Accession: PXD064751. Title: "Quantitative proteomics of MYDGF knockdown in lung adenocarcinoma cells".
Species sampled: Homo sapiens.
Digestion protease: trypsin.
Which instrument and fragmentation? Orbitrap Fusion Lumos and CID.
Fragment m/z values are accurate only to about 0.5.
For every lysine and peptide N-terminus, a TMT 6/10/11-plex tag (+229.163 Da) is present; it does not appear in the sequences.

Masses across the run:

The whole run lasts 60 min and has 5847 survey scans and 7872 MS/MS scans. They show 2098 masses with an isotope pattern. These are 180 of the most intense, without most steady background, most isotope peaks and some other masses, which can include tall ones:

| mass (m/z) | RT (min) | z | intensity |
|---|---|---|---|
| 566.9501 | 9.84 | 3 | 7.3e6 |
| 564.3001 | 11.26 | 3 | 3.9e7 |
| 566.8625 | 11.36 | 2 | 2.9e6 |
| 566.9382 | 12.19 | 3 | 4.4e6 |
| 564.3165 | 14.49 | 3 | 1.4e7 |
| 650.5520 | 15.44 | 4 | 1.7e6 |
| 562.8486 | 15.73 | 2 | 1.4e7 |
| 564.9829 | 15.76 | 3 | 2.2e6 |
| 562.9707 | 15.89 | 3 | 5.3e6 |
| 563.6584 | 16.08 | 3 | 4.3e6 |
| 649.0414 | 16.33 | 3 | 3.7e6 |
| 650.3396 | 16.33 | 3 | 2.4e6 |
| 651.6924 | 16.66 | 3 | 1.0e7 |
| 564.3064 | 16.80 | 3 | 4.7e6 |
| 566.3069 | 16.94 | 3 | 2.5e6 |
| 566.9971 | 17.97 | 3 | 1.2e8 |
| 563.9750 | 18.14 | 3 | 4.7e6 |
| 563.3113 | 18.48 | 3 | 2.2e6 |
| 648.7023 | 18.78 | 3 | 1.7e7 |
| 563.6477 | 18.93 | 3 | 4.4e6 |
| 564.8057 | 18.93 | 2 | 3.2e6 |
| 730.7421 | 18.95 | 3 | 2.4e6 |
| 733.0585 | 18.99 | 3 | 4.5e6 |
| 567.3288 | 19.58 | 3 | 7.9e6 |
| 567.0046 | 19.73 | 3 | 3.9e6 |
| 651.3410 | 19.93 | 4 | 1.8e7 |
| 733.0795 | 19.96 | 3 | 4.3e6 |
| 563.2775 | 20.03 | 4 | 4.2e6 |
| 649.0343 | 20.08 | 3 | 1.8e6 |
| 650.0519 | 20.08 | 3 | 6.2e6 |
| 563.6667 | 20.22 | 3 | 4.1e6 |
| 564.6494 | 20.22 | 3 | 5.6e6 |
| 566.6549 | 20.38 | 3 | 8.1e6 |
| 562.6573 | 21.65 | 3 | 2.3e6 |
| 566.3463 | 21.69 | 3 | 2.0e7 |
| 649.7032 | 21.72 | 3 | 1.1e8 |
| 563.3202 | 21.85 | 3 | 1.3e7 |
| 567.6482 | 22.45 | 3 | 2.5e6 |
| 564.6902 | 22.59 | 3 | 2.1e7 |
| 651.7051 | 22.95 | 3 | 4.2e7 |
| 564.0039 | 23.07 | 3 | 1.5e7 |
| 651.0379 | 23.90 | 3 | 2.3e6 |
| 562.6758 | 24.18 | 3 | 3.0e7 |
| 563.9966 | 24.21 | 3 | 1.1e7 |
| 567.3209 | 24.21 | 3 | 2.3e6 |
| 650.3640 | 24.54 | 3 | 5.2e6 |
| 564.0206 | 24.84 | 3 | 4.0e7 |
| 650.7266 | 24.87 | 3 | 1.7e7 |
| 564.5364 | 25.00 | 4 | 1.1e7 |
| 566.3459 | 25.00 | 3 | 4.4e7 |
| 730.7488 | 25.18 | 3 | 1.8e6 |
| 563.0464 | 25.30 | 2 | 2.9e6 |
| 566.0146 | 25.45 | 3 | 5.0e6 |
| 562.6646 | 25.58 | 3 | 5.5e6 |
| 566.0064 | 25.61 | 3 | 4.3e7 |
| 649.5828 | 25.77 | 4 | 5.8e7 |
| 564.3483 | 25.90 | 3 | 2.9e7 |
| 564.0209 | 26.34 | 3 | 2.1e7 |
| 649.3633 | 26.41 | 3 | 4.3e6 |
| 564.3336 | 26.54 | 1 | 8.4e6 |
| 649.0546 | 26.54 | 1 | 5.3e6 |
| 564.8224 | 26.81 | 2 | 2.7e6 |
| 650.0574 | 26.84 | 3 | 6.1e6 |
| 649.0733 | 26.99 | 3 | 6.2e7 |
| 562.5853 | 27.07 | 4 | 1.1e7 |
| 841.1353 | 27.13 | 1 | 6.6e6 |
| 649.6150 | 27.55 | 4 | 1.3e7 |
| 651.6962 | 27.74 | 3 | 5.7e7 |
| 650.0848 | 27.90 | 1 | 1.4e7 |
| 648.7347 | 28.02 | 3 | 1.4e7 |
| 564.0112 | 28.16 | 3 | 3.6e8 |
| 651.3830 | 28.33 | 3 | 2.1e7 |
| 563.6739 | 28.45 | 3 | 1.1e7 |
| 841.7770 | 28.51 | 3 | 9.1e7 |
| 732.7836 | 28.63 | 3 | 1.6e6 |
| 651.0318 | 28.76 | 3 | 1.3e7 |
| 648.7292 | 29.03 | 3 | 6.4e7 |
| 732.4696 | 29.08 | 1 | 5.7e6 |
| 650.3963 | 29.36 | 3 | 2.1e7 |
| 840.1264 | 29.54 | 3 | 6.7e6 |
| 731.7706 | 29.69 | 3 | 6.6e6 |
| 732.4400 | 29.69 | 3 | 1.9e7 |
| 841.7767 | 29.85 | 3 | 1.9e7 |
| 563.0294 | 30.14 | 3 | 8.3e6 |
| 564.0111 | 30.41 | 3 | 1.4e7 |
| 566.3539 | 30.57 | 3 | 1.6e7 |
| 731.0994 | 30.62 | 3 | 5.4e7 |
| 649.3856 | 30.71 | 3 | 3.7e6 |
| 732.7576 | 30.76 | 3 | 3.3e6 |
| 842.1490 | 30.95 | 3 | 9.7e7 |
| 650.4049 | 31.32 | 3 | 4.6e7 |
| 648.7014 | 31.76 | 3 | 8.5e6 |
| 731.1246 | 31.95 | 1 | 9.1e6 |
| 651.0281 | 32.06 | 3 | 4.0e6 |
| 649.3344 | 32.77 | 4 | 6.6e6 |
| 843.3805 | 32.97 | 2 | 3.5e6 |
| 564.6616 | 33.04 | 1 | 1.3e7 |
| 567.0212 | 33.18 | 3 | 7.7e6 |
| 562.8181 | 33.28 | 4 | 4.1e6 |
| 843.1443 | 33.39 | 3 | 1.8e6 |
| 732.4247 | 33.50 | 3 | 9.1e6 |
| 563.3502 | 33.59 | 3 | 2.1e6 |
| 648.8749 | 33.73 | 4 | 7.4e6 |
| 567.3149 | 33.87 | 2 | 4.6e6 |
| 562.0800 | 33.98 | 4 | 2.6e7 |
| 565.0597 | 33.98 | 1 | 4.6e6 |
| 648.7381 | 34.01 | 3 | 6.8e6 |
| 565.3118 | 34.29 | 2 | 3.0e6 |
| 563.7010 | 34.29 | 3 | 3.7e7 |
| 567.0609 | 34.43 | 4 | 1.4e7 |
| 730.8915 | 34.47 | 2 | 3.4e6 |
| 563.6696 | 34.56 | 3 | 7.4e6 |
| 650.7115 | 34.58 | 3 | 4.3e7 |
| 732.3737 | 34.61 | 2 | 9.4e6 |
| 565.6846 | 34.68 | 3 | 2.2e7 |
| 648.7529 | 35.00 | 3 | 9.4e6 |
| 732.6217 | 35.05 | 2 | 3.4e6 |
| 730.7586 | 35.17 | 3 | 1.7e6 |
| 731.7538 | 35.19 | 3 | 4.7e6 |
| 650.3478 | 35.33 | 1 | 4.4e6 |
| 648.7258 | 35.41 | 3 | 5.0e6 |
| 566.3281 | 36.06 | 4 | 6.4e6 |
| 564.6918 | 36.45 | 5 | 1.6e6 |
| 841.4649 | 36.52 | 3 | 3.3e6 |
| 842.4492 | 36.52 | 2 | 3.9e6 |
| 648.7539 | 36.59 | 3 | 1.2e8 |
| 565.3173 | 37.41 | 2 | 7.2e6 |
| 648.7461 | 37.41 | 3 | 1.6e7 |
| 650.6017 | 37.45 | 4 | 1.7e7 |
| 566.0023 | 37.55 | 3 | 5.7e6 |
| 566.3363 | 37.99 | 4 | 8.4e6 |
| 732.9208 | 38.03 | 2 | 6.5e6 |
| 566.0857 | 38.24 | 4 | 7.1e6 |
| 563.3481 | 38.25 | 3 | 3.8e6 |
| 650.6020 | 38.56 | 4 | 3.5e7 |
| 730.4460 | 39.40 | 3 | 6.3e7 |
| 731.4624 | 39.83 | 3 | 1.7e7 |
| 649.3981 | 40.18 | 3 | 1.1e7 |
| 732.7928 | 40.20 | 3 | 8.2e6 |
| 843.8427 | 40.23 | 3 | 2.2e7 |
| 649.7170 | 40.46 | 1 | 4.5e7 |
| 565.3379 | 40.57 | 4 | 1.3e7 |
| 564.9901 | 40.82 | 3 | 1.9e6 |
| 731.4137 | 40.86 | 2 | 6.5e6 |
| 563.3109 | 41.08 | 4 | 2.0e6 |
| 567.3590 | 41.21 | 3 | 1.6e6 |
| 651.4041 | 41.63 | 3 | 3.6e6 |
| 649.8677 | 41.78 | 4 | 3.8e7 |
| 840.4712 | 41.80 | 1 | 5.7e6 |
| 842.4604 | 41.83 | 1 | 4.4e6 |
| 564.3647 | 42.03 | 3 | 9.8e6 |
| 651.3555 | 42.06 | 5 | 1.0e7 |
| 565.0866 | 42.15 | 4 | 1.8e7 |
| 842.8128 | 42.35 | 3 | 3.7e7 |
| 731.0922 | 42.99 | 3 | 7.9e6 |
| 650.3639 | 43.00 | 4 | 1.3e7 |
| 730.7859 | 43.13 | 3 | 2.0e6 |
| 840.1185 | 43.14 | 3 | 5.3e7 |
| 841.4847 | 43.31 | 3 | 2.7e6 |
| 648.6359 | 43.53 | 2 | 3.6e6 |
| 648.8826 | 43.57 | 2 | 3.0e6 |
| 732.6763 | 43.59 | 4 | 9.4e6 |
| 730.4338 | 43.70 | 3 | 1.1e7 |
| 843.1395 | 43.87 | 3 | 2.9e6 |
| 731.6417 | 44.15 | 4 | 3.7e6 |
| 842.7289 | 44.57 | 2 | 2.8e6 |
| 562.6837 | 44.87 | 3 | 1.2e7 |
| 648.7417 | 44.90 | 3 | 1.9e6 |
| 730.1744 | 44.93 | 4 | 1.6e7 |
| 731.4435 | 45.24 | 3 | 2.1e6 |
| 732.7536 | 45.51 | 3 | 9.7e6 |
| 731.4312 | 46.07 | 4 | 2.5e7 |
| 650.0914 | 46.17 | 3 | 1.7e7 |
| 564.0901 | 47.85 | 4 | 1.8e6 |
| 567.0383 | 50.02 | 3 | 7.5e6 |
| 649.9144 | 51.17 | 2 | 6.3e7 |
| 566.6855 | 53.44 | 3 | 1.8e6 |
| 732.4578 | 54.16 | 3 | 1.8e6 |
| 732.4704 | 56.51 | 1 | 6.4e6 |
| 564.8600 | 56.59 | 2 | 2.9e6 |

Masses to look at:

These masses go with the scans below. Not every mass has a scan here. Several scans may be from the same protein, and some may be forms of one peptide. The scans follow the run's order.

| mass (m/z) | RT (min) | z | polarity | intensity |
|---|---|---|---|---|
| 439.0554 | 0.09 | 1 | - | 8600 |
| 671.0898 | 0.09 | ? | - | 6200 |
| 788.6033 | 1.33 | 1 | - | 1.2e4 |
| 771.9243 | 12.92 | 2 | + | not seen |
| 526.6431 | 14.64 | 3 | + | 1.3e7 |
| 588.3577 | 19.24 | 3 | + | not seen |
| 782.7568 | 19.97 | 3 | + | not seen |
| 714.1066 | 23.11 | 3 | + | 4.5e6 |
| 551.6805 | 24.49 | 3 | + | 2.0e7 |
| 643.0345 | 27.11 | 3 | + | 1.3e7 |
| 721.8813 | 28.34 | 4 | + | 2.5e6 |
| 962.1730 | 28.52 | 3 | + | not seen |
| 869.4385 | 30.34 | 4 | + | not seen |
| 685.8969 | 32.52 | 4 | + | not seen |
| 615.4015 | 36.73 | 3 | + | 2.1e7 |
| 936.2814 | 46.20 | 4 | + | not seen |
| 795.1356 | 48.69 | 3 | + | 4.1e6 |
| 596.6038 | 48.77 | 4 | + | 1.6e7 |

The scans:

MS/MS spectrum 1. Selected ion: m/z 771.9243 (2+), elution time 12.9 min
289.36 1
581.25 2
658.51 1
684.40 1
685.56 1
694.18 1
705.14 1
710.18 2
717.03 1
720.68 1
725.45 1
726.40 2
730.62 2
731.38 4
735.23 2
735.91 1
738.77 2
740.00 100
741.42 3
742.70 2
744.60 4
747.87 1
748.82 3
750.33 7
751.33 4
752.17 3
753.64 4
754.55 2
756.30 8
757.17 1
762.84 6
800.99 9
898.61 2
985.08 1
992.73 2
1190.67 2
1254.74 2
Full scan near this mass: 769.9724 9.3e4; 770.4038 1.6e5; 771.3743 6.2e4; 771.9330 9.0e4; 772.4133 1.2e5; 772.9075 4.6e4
Hits: {"KVM(ox)EYENR": "fairly high, 90%"}
Source protein: Calcium uptake protein 1, mitochondrial (MICU1, Q9BPX6)
Explained peaks: 581.25 (y4) | 762.84 (precursor-H2O++)

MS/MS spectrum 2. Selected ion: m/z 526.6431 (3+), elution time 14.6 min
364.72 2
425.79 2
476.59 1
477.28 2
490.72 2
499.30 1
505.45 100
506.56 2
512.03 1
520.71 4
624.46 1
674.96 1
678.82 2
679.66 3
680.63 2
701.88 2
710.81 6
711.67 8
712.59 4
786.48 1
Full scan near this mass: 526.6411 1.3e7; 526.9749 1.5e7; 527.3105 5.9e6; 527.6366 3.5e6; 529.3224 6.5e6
Hits: {"TAGLRPM(ox)ETK": "fairly high, 90%"}
Source protein: Glycylpeptide N-tetradecanoyltransferase 1 (NMT1, P30419)
Explained peaks: 425.79 (y5++) | 520.71 (precursor-H2O+++)

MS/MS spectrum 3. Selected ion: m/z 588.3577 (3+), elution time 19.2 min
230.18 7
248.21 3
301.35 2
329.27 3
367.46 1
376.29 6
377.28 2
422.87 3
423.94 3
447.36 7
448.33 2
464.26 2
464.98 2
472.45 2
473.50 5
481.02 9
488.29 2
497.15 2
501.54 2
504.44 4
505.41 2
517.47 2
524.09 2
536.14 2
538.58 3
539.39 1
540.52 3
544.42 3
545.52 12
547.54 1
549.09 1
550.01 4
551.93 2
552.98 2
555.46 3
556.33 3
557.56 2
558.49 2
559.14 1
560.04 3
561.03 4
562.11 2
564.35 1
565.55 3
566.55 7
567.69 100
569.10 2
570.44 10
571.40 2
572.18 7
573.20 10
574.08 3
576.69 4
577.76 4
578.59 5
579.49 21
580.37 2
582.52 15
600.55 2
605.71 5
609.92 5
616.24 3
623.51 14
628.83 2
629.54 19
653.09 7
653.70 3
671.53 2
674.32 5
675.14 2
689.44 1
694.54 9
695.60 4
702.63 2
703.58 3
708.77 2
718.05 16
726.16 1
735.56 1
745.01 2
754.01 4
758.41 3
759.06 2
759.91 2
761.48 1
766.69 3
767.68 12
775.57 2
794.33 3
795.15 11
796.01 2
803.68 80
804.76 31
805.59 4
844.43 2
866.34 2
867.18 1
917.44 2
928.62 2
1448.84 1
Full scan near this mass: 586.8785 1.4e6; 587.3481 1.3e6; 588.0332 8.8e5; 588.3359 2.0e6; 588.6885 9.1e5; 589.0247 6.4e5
Hits: {"VSEEENLKK": "high, 99%"}
Source protein: RRP15-like protein (RRP15, Q9Y3B9)
Explained peaks: 329.27 (b1) | 376.29 (y1) | 377.28 (y1 iso1) | 423.94 (y3++) | 481.02 (y4++) | 517.47 (a3) | 545.52 (y5++ or b3) | 582.52 (precursor-H2O+++) | 609.92 (y6++) | 694.54 (b8++) | 718.05 (y8++) | 803.68 (b5) | 804.76 (b5 iso1) | 917.44 (b6)

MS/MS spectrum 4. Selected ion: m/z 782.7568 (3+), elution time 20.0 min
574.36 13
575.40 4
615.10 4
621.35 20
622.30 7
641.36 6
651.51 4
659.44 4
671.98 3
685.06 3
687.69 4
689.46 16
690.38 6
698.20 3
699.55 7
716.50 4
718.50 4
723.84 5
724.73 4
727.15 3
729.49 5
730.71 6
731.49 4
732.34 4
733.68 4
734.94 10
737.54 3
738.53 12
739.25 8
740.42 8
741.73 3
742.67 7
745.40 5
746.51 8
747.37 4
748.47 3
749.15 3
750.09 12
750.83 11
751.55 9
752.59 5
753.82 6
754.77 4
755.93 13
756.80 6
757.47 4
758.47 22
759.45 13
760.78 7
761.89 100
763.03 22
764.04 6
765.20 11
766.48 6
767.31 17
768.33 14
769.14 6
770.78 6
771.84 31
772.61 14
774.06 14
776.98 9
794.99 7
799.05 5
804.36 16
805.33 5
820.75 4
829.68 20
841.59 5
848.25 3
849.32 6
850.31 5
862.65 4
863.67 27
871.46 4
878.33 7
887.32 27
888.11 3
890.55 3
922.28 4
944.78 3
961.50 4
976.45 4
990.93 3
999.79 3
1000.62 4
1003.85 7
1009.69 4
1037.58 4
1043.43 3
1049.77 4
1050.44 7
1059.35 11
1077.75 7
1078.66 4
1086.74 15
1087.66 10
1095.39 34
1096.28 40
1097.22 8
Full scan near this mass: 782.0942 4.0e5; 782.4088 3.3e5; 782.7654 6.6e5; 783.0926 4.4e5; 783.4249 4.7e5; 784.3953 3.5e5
Hits: {"TQDDDTVNKLHPVYSR": "high, 99%"}
Source protein: Inositol hexakisphosphate and diphosphoinositol-pentakisphosphate kinase 2 (PPIP5K2, O43314)
Explained peaks: 574.36 (b3) | 575.40 (b3 iso1) | 621.35 (y5) | 622.30 (y5 iso1) | 689.46 (b4) | 690.38 (b4 iso1) | 738.53 (b9++) | 758.47 (y6) | 759.45 (y6 iso1) | 771.84 (y11++) | 776.98 (precursor-H2O+++) | 804.36 (b5) | 805.33 (b5 iso1) | 829.68 (y12++) | 863.67 (b11++) | 887.32 (y13++) | 1086.74 (b15++)

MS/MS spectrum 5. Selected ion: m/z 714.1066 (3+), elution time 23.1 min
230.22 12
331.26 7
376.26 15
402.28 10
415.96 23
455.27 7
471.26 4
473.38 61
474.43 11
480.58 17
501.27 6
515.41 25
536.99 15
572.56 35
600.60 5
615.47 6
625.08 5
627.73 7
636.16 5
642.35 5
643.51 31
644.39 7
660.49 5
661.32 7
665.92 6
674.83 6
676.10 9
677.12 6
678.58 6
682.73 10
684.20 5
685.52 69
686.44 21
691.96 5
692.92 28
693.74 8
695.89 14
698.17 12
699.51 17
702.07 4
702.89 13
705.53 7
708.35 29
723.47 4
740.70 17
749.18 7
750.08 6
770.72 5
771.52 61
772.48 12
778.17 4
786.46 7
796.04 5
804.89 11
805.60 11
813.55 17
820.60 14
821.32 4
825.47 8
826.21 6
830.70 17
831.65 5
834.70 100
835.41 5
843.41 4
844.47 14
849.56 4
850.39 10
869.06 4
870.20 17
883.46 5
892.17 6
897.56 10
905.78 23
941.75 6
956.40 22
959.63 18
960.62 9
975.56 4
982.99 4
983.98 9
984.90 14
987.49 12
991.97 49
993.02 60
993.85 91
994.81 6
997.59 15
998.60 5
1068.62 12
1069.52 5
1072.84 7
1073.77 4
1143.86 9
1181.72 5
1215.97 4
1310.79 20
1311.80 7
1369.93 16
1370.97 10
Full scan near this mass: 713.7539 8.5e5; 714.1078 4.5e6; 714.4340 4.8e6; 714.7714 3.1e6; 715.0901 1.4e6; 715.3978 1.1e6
Hits: {"TALQQPEAIEKPK": "high, 99%"}
Source protein: Dual specificity calcium/calmodulin-dependent 3',5'-cyclic nucleotide phosphodiesterase 1C (PDE1C, Q14123)
Explained peaks: 331.26 (b1) | 376.26 (y1) | 402.28 (b2) | 415.96 (y3++) | 473.38 (y2) | 474.43 (y2 iso1) | 480.58 (y4++) | 515.41 (b3) | 536.99 (y5++ or y10-H2O+++) | 572.56 (y6++) | 615.47 (a4) | 643.51 (b4) | 644.39 (b4 iso1) | 685.52 (y8++) | 708.35 (precursor-H2O+++) | 740.70 (y9-H2O++) | 771.52 (b5) | 772.48 (b5 iso1) | 813.55 (y10++) | 830.70 (y3) | 831.65 (y3 iso1) | 834.70 (b11++) | 870.20 (y11++) | 905.78 (y12++) | 941.75 (y4-H2O) | 959.63 (y4) | 960.62 (y4 iso1) | 997.59 (b7) | 998.60 (b7 iso1) | 1068.62 (b8) | 1069.52 (b8 iso1) | 1072.84 (y5) | 1073.77 (y5 iso1) | 1143.86 (y6) | 1181.72 (b9) | 1310.79 (b10) | 1311.80 (b10 iso1) | 1369.93 (y8) | 1370.97 (y8 iso1)

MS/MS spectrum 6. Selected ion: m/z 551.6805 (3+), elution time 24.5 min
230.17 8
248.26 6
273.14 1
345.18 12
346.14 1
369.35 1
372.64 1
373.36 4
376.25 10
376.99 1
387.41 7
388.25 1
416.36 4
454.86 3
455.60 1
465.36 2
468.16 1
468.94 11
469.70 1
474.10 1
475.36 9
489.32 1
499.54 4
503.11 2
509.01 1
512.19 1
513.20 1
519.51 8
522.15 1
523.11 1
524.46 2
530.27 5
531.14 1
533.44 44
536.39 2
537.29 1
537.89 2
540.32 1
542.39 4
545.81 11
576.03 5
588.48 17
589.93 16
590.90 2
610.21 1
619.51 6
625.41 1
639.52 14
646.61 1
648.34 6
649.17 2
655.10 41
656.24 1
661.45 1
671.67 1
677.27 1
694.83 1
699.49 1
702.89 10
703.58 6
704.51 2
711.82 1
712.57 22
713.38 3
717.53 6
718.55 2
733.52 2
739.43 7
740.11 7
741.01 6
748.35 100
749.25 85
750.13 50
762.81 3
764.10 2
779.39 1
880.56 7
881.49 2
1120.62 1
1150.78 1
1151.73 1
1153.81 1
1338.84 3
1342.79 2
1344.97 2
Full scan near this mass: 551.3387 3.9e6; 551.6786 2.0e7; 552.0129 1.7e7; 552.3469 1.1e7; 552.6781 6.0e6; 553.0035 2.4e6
Hits: {"DAKYELVK": "high, 99%"}
Source protein: 26S proteasome non-ATPase regulatory subunit 5 (PSMD5, Q16401)
Explained peaks: 345.18 (b1) | 376.25 (y1) | 387.41 (b3++) | 416.36 (b2) | 468.94 (b4++) | 475.36 (y2) | 533.44 (b5++) | 545.81 (precursor-H2O+++) | 588.48 (y3) | 589.93 (b6++) | 619.51 (y6++) | 639.52 (b7++) | 655.10 (y7++) | 717.53 (y4) | 718.55 (y4 iso1) | 880.56 (y5) | 881.49 (y5 iso1)

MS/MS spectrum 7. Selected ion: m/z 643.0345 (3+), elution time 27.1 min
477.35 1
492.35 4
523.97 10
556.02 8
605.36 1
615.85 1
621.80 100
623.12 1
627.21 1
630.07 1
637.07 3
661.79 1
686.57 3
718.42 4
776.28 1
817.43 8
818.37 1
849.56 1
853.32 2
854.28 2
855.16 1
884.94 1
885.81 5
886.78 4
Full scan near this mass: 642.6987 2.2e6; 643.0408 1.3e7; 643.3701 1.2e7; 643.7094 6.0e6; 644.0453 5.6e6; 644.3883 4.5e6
Hits: {"FDLPDM(ox)KETK": "fairly high, 90%"}
Source protein: Interferon-induced, double-stranded RNA-activated protein kinase (EIF2AK2, P19525)
Explained peaks: 492.35 (b2) | 556.02 (y5++) | 637.07 (precursor-H2O+++) | 718.42 (y8++) | 817.43 (b5) | 818.37 (b5 iso1)

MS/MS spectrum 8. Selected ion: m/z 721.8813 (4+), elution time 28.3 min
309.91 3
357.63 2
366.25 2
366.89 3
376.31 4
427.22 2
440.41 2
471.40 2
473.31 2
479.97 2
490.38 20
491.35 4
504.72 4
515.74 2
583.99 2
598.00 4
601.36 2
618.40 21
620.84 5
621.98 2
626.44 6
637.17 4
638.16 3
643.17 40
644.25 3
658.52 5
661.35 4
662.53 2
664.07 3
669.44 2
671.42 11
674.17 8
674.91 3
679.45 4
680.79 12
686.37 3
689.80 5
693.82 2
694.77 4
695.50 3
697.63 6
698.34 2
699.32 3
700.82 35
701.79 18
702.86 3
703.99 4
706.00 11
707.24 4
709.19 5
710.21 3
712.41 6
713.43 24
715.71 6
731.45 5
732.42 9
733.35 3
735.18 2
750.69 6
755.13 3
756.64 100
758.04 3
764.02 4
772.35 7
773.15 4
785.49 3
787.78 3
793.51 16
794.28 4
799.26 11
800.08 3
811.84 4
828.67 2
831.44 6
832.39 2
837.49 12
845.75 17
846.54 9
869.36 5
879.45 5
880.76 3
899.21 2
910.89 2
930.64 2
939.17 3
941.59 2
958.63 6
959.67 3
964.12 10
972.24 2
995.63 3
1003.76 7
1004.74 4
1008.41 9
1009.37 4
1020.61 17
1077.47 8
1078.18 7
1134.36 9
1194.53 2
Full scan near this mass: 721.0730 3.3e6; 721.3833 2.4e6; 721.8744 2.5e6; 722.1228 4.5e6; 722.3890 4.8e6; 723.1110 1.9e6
Hits: {"STNEAM(ox)EWM(ox)NNKLNLQNK": "high, 99%"}
Source protein: Heat shock 70 kDa protein 4 (HSPA4, P34932)
Explained peaks: 376.31 (y1) | 490.38 (y2) | 491.35 (y2 iso1) | 618.40 (y3) | 661.35 (b4) | 671.42 (b9++) | 713.43 (y4-H2O) | 731.45 (y4) | 732.42 (b5) | 733.35 (b5 iso1) | 879.45 (b6) | 958.63 (y6) | 959.67 (y6 iso1) | 964.12 (b12++) | 1008.41 (b7) | 1009.37 (b7 iso1) | 1020.61 (b13++) | 1077.47 (b14++ or y13++) | 1134.36 (b15++) | 1194.53 (b8)

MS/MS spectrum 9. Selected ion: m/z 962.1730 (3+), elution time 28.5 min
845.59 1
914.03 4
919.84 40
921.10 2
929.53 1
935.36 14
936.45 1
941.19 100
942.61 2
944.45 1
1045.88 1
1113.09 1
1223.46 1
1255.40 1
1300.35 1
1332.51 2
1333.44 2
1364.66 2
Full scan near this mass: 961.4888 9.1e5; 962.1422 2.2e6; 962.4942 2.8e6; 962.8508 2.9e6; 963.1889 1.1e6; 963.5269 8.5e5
Hits: {"STNEAM(ox)EWM(ox)NNKLNLQNK": "low, 60%"}
Source protein: Heat shock 70 kDa protein 4 (HSPA4, P34932), if the peptide is right
Explained peaks: -

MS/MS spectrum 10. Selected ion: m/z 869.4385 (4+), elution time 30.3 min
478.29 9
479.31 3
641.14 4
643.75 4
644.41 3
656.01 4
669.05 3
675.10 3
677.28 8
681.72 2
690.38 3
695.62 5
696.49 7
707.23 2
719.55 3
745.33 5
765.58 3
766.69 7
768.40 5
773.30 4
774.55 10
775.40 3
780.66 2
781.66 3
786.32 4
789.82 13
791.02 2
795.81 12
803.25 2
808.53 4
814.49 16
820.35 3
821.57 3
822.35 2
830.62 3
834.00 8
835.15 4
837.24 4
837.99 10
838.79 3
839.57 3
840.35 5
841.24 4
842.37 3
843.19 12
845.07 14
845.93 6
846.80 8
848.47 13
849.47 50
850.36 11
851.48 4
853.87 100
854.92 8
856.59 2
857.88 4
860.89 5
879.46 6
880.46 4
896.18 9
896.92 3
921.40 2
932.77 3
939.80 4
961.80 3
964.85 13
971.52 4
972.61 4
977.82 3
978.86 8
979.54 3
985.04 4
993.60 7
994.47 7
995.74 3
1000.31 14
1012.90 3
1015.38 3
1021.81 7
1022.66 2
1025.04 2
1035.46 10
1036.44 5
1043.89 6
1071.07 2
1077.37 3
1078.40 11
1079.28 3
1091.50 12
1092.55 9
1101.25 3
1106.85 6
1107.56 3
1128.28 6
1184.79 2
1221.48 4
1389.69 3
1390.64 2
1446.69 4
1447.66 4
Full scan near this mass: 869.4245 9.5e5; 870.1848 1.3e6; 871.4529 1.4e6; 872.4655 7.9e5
Hits: {"SNNVEM(ox)DWVLKHTGPNSPDTANDGFVR": "high, 99%"}
Source protein: Heterogeneous nuclear ribonucleoprotein H (HNRNPH1, P31943)
Explained peaks: 478.29 (y4) | 479.31 (y4 iso1) | 644.41 (b4) | 773.30 (b5) | 774.55 (y15++) | 795.81 (b17+++) | 814.49 (y20+++) | 843.19 (y16++) | 879.46 (y8) | 880.46 (y8 iso1) | 896.18 (b11++) | 964.85 (b12++) | 1035.46 (b7) | 1036.44 (b7 iso1) | 1078.40 (y18++) | 1091.50 (y10) | 1092.55 (y10 iso1) | 1221.48 (b8) | 1389.69 (y13) | 1390.64 (y13 iso1) | 1446.69 (y14) | 1447.66 (y14 iso1)

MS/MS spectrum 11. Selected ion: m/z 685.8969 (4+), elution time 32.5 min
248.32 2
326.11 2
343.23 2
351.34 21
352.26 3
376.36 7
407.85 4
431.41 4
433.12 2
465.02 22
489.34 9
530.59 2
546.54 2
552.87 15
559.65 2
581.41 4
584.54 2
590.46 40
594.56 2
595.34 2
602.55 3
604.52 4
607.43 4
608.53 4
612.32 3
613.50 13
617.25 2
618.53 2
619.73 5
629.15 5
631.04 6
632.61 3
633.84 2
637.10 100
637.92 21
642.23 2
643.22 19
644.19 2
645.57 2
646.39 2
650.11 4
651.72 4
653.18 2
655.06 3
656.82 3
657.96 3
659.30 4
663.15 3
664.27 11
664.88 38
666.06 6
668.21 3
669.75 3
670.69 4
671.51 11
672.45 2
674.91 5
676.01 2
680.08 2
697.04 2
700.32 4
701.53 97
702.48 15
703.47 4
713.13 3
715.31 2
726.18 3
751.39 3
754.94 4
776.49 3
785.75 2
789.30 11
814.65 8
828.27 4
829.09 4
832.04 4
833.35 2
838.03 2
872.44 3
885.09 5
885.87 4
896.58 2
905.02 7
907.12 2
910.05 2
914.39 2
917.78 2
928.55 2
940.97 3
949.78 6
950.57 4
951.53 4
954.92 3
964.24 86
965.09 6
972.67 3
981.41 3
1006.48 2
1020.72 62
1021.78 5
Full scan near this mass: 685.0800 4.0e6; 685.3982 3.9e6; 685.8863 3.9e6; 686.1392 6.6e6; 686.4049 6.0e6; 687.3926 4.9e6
Hits: {"NKNLPPEEQM(ox)ISALPDIK": "high, 99%"}
Source protein: Protein phosphatase 1G (PPM1G, O15355)
Explained peaks: 351.34 (b2++ or y4++) | 376.36 (y1) | 465.02 (b4++) | 489.34 (y2) | 604.52 (y3) | 701.53 (y4 or b2) | 814.65 (y5) | 885.09 (b11++) | 964.24 (b13++) | 972.67 (y7) | 1020.72 (y16++ or b14++)

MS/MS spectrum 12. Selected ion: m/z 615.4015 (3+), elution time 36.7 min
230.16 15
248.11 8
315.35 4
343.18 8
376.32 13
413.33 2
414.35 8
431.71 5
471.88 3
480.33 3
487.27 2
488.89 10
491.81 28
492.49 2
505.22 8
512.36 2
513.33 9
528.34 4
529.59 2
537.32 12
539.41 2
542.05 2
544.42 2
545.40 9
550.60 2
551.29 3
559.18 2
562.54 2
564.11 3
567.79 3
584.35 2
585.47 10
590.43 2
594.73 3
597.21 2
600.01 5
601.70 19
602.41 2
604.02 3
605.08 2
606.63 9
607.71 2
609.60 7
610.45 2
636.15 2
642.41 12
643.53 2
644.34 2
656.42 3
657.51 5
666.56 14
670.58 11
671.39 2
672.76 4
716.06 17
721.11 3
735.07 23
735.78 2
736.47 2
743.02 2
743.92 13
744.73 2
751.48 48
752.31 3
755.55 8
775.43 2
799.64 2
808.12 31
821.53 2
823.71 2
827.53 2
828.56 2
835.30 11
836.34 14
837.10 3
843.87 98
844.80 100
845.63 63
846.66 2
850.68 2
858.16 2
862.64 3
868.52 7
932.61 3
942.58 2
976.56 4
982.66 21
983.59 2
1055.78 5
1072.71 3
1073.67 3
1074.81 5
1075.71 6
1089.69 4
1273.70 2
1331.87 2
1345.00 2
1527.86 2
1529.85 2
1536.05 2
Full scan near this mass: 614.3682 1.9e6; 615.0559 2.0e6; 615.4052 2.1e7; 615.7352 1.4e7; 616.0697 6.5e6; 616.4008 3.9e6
Hits: {"LAVEILNKEK": "high, 99%"}
Source protein: Interferon-induced, double-stranded RNA-activated protein kinase (EIF2AK2, P19525)
Explained peaks: 315.35 (a1) | 343.18 (b1) | 376.32 (y1) | 414.35 (b2) | 487.27 (y2-H2O) | 488.89 (y4++) | 491.81 (b7++) | 505.22 (y2) | 513.33 (b3) | 545.40 (y5++) | 601.70 (y6++) | 642.41 (b4) | 643.53 (b4 iso1) | 657.51 (y7-H2O++) | 666.56 (y7++) | 670.58 (b8++) | 716.06 (y8++) | 735.07 (b9++) | 751.48 (y9++) | 755.55 (b5) | 850.68 (b6-H2O) | 862.64 (y3) | 868.52 (b6) | 976.56 (y4) | 982.66 (b7) | 983.59 (b7 iso1) | 1072.71 (y5-NH3) | 1089.69 (y5) | 1331.87 (y7)

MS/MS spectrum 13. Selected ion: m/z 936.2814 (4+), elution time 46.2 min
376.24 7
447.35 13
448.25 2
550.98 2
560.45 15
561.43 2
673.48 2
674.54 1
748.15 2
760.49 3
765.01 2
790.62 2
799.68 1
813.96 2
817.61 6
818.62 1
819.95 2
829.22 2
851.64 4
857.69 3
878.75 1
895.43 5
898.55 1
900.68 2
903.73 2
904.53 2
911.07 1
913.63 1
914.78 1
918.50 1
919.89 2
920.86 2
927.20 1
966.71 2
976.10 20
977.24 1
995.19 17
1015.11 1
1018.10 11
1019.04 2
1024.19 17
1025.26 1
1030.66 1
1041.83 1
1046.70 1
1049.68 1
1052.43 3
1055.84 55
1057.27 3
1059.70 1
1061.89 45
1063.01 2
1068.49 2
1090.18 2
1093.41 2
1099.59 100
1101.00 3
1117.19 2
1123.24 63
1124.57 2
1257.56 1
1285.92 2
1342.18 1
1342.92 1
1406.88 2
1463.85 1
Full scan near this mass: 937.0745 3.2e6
Hits: {"RDIQENDEEAVQVKEQSILELGSLLAK": "high, 99%"}
Source protein: 26S proteasome non-ATPase regulatory subunit 11 (PSMD11, O00231)
Explained peaks: 376.24 (y1) | 447.35 (y2) | 448.25 (y2 iso1) | 560.45 (y3) | 561.43 (y3 iso1) | 673.48 (y4) | 674.54 (y4 iso1) | 760.49 (y5) | 817.61 (y6) | 818.62 (y6 iso1) | 857.69 (b18+++) | 895.43 (b19+++) | 919.89 (y21+++) | 976.10 (b21+++) | 995.19 (b22+++ or y23-H2O+++) | 1018.10 (b23-H2O+++) | 1024.19 (b23+++) | 1057.27 (b14++) | 1061.89 (b24+++) | 1099.59 (b25+++) | 1123.24 (b26+++) | 1285.92 (y10)

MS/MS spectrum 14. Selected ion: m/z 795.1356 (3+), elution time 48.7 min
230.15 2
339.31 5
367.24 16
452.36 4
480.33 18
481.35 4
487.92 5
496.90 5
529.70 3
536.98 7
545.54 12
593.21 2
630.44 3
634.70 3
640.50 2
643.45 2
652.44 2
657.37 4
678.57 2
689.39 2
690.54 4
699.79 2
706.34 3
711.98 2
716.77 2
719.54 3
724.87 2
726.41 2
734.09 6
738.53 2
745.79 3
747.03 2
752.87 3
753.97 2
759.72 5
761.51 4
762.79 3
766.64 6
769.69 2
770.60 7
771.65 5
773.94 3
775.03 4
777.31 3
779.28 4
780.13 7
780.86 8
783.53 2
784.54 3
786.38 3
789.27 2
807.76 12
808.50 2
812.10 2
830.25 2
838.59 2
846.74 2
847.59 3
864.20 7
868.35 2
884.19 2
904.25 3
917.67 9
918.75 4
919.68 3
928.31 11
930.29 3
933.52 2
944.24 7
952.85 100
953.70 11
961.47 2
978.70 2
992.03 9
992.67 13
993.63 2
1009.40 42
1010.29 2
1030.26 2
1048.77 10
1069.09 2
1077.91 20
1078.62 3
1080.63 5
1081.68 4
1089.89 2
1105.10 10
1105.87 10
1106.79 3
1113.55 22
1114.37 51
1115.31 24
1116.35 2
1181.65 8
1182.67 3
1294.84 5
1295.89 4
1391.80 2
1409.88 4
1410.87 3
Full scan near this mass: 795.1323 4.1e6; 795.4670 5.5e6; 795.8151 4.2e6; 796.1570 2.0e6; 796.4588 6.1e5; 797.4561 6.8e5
Hits: {"HIPIAGRDITYFIQQLLR": "high, 99%"}
Source protein: Actin-related protein 3 (ACTR3, P61158) (or a close relative)
Explained peaks: 339.31 (a1) | 367.24 (b1) | 452.36 (a2) | 480.33 (b2) | 481.35 (b2 iso1) | 545.54 (b8++) | 652.44 (b10++) | 657.37 (y5) | 690.54 (b4) | 734.09 (b11++) | 761.51 (b5) | 770.60 (y6) | 783.53 (y12++) | 807.76 (b12++) | 847.59 (y14++) | 864.20 (b13++) | 917.67 (y7) | 918.75 (y7 iso1) | 928.31 (b14++) | 952.85 (y16++) | 992.03 (b15++) | 1009.40 (y17++) | 1048.77 (b16++) | 1080.63 (y8) | 1081.68 (y8 iso1) | 1105.10 (b17++) | 1181.65 (y9) | 1182.67 (y9 iso1) | 1294.84 (y10) | 1295.89 (y10 iso1) | 1409.88 (y11) | 1410.87 (y11 iso1)

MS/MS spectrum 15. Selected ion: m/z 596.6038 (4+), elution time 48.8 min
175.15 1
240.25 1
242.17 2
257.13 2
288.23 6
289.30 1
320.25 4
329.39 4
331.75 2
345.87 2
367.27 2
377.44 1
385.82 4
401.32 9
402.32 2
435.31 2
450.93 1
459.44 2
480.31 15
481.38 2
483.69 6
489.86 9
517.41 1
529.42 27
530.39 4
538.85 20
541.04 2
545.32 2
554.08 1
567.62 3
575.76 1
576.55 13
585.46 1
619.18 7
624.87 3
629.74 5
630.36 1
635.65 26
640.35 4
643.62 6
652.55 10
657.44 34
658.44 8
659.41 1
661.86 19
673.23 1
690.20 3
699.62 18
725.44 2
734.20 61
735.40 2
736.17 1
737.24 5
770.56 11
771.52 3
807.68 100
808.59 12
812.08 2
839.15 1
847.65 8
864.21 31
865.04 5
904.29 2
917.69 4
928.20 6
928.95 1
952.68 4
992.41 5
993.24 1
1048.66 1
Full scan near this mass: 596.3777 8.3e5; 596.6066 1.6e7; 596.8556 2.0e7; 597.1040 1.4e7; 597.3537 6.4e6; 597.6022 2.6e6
The same neutral mass as scan 14, at another charge and at about the same time. Recurring here: that scan's b12++, b13++, b14++, y5, y6, y7, y14++ and y16++.
Hits: {"HIPIAGRDITYFIQQLLR": "high, 99%"}
Source protein: Actin-related protein 3 (ACTR3, P61158) (or a close relative)
Explained peaks: 288.23 (y2) | 329.39 (y5++) | 385.82 (y6++) | 401.32 (y3) | 402.32 (y3 iso1) | 459.44 (y7++) | 480.31 (b2) | 481.38 (b2 iso1) | 489.86 (b11+++) | 529.42 (y4) | 530.39 (y4 iso1) | 538.85 (b12+++) | 576.55 (b13+++) | 635.65 (y16+++) | 640.35 (y5-NH3) | 652.55 (b10++) | 657.44 (y5) | 658.44 (y5 iso1) | 661.86 (b15+++) | 699.62 (b16+++) | 734.20 (b11++) | 770.56 (y6) | 771.52 (y6 iso1) | 807.68 (b12++) | 847.65 (y14++) | 864.21 (b13++) | 904.29 (y15++) | 917.69 (y7) | 928.20 (b14++) | 952.68 (y16++)

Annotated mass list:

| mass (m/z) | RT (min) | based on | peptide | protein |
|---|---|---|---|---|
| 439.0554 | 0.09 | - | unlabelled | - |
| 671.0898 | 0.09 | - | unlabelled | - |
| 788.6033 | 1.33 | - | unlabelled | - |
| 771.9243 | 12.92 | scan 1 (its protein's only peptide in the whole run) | KVM(ox)EYENR | MICU1 (rests on one peptide) |
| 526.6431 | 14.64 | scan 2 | TAGLRPM(ox)ETK | NMT1 |
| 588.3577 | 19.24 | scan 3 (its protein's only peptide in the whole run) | VSEEENLKK | RRP15 (rests on one peptide) |
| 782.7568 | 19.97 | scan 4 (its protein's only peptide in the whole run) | TQDDDTVNKLHPVYSR | PPIP5K2 (rests on one peptide) |
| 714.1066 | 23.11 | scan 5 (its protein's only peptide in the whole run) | TALQQPEAIEKPK | PDE1C (rests on one peptide) |
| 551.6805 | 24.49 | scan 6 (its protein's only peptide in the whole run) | DAKYELVK | PSMD5 (rests on one peptide) |
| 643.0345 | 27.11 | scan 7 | FDLPDM(ox)KETK | EIF2AK2 |
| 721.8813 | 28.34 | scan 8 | STNEAM(ox)EWM(ox)NNKLNLQNK | HSPA4 |
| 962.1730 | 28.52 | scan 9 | STNEAM(ox)EWM(ox)NNKLNLQNK (uncertain) | HSPA4, if the peptide is right |
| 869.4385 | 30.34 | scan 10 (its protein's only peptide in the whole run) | SNNVEM(ox)DWVLKHTGPNSPDTANDGFVR | HNRNPH1 (rests on one peptide) |
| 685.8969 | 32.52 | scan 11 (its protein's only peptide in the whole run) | NKNLPPEEQM(ox)ISALPDIK | PPM1G (rests on one peptide) |
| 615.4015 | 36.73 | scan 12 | LAVEILNKEK | EIF2AK2 |
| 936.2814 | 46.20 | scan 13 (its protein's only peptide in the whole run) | RDIQENDEEAVQVKEQSILELGSLLAK | PSMD11 (rests on one peptide) |
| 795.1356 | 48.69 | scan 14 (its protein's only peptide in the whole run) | HIPIAGRDITYFIQQLLR | ACTR3 (or a close relative) (rests on one peptide) |
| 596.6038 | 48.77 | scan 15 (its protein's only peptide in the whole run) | HIPIAGRDITYFIQQLLR | ACTR3 (or a close relative) (rests on one peptide) |

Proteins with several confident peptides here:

- Scans 7 and 12: 2 peptides of Interferon-induced, double-stranded RNA-activated protein kinase (EIF2AK2, P19525). These scans cover residues 70-79 and 247-256 of its 551 residues.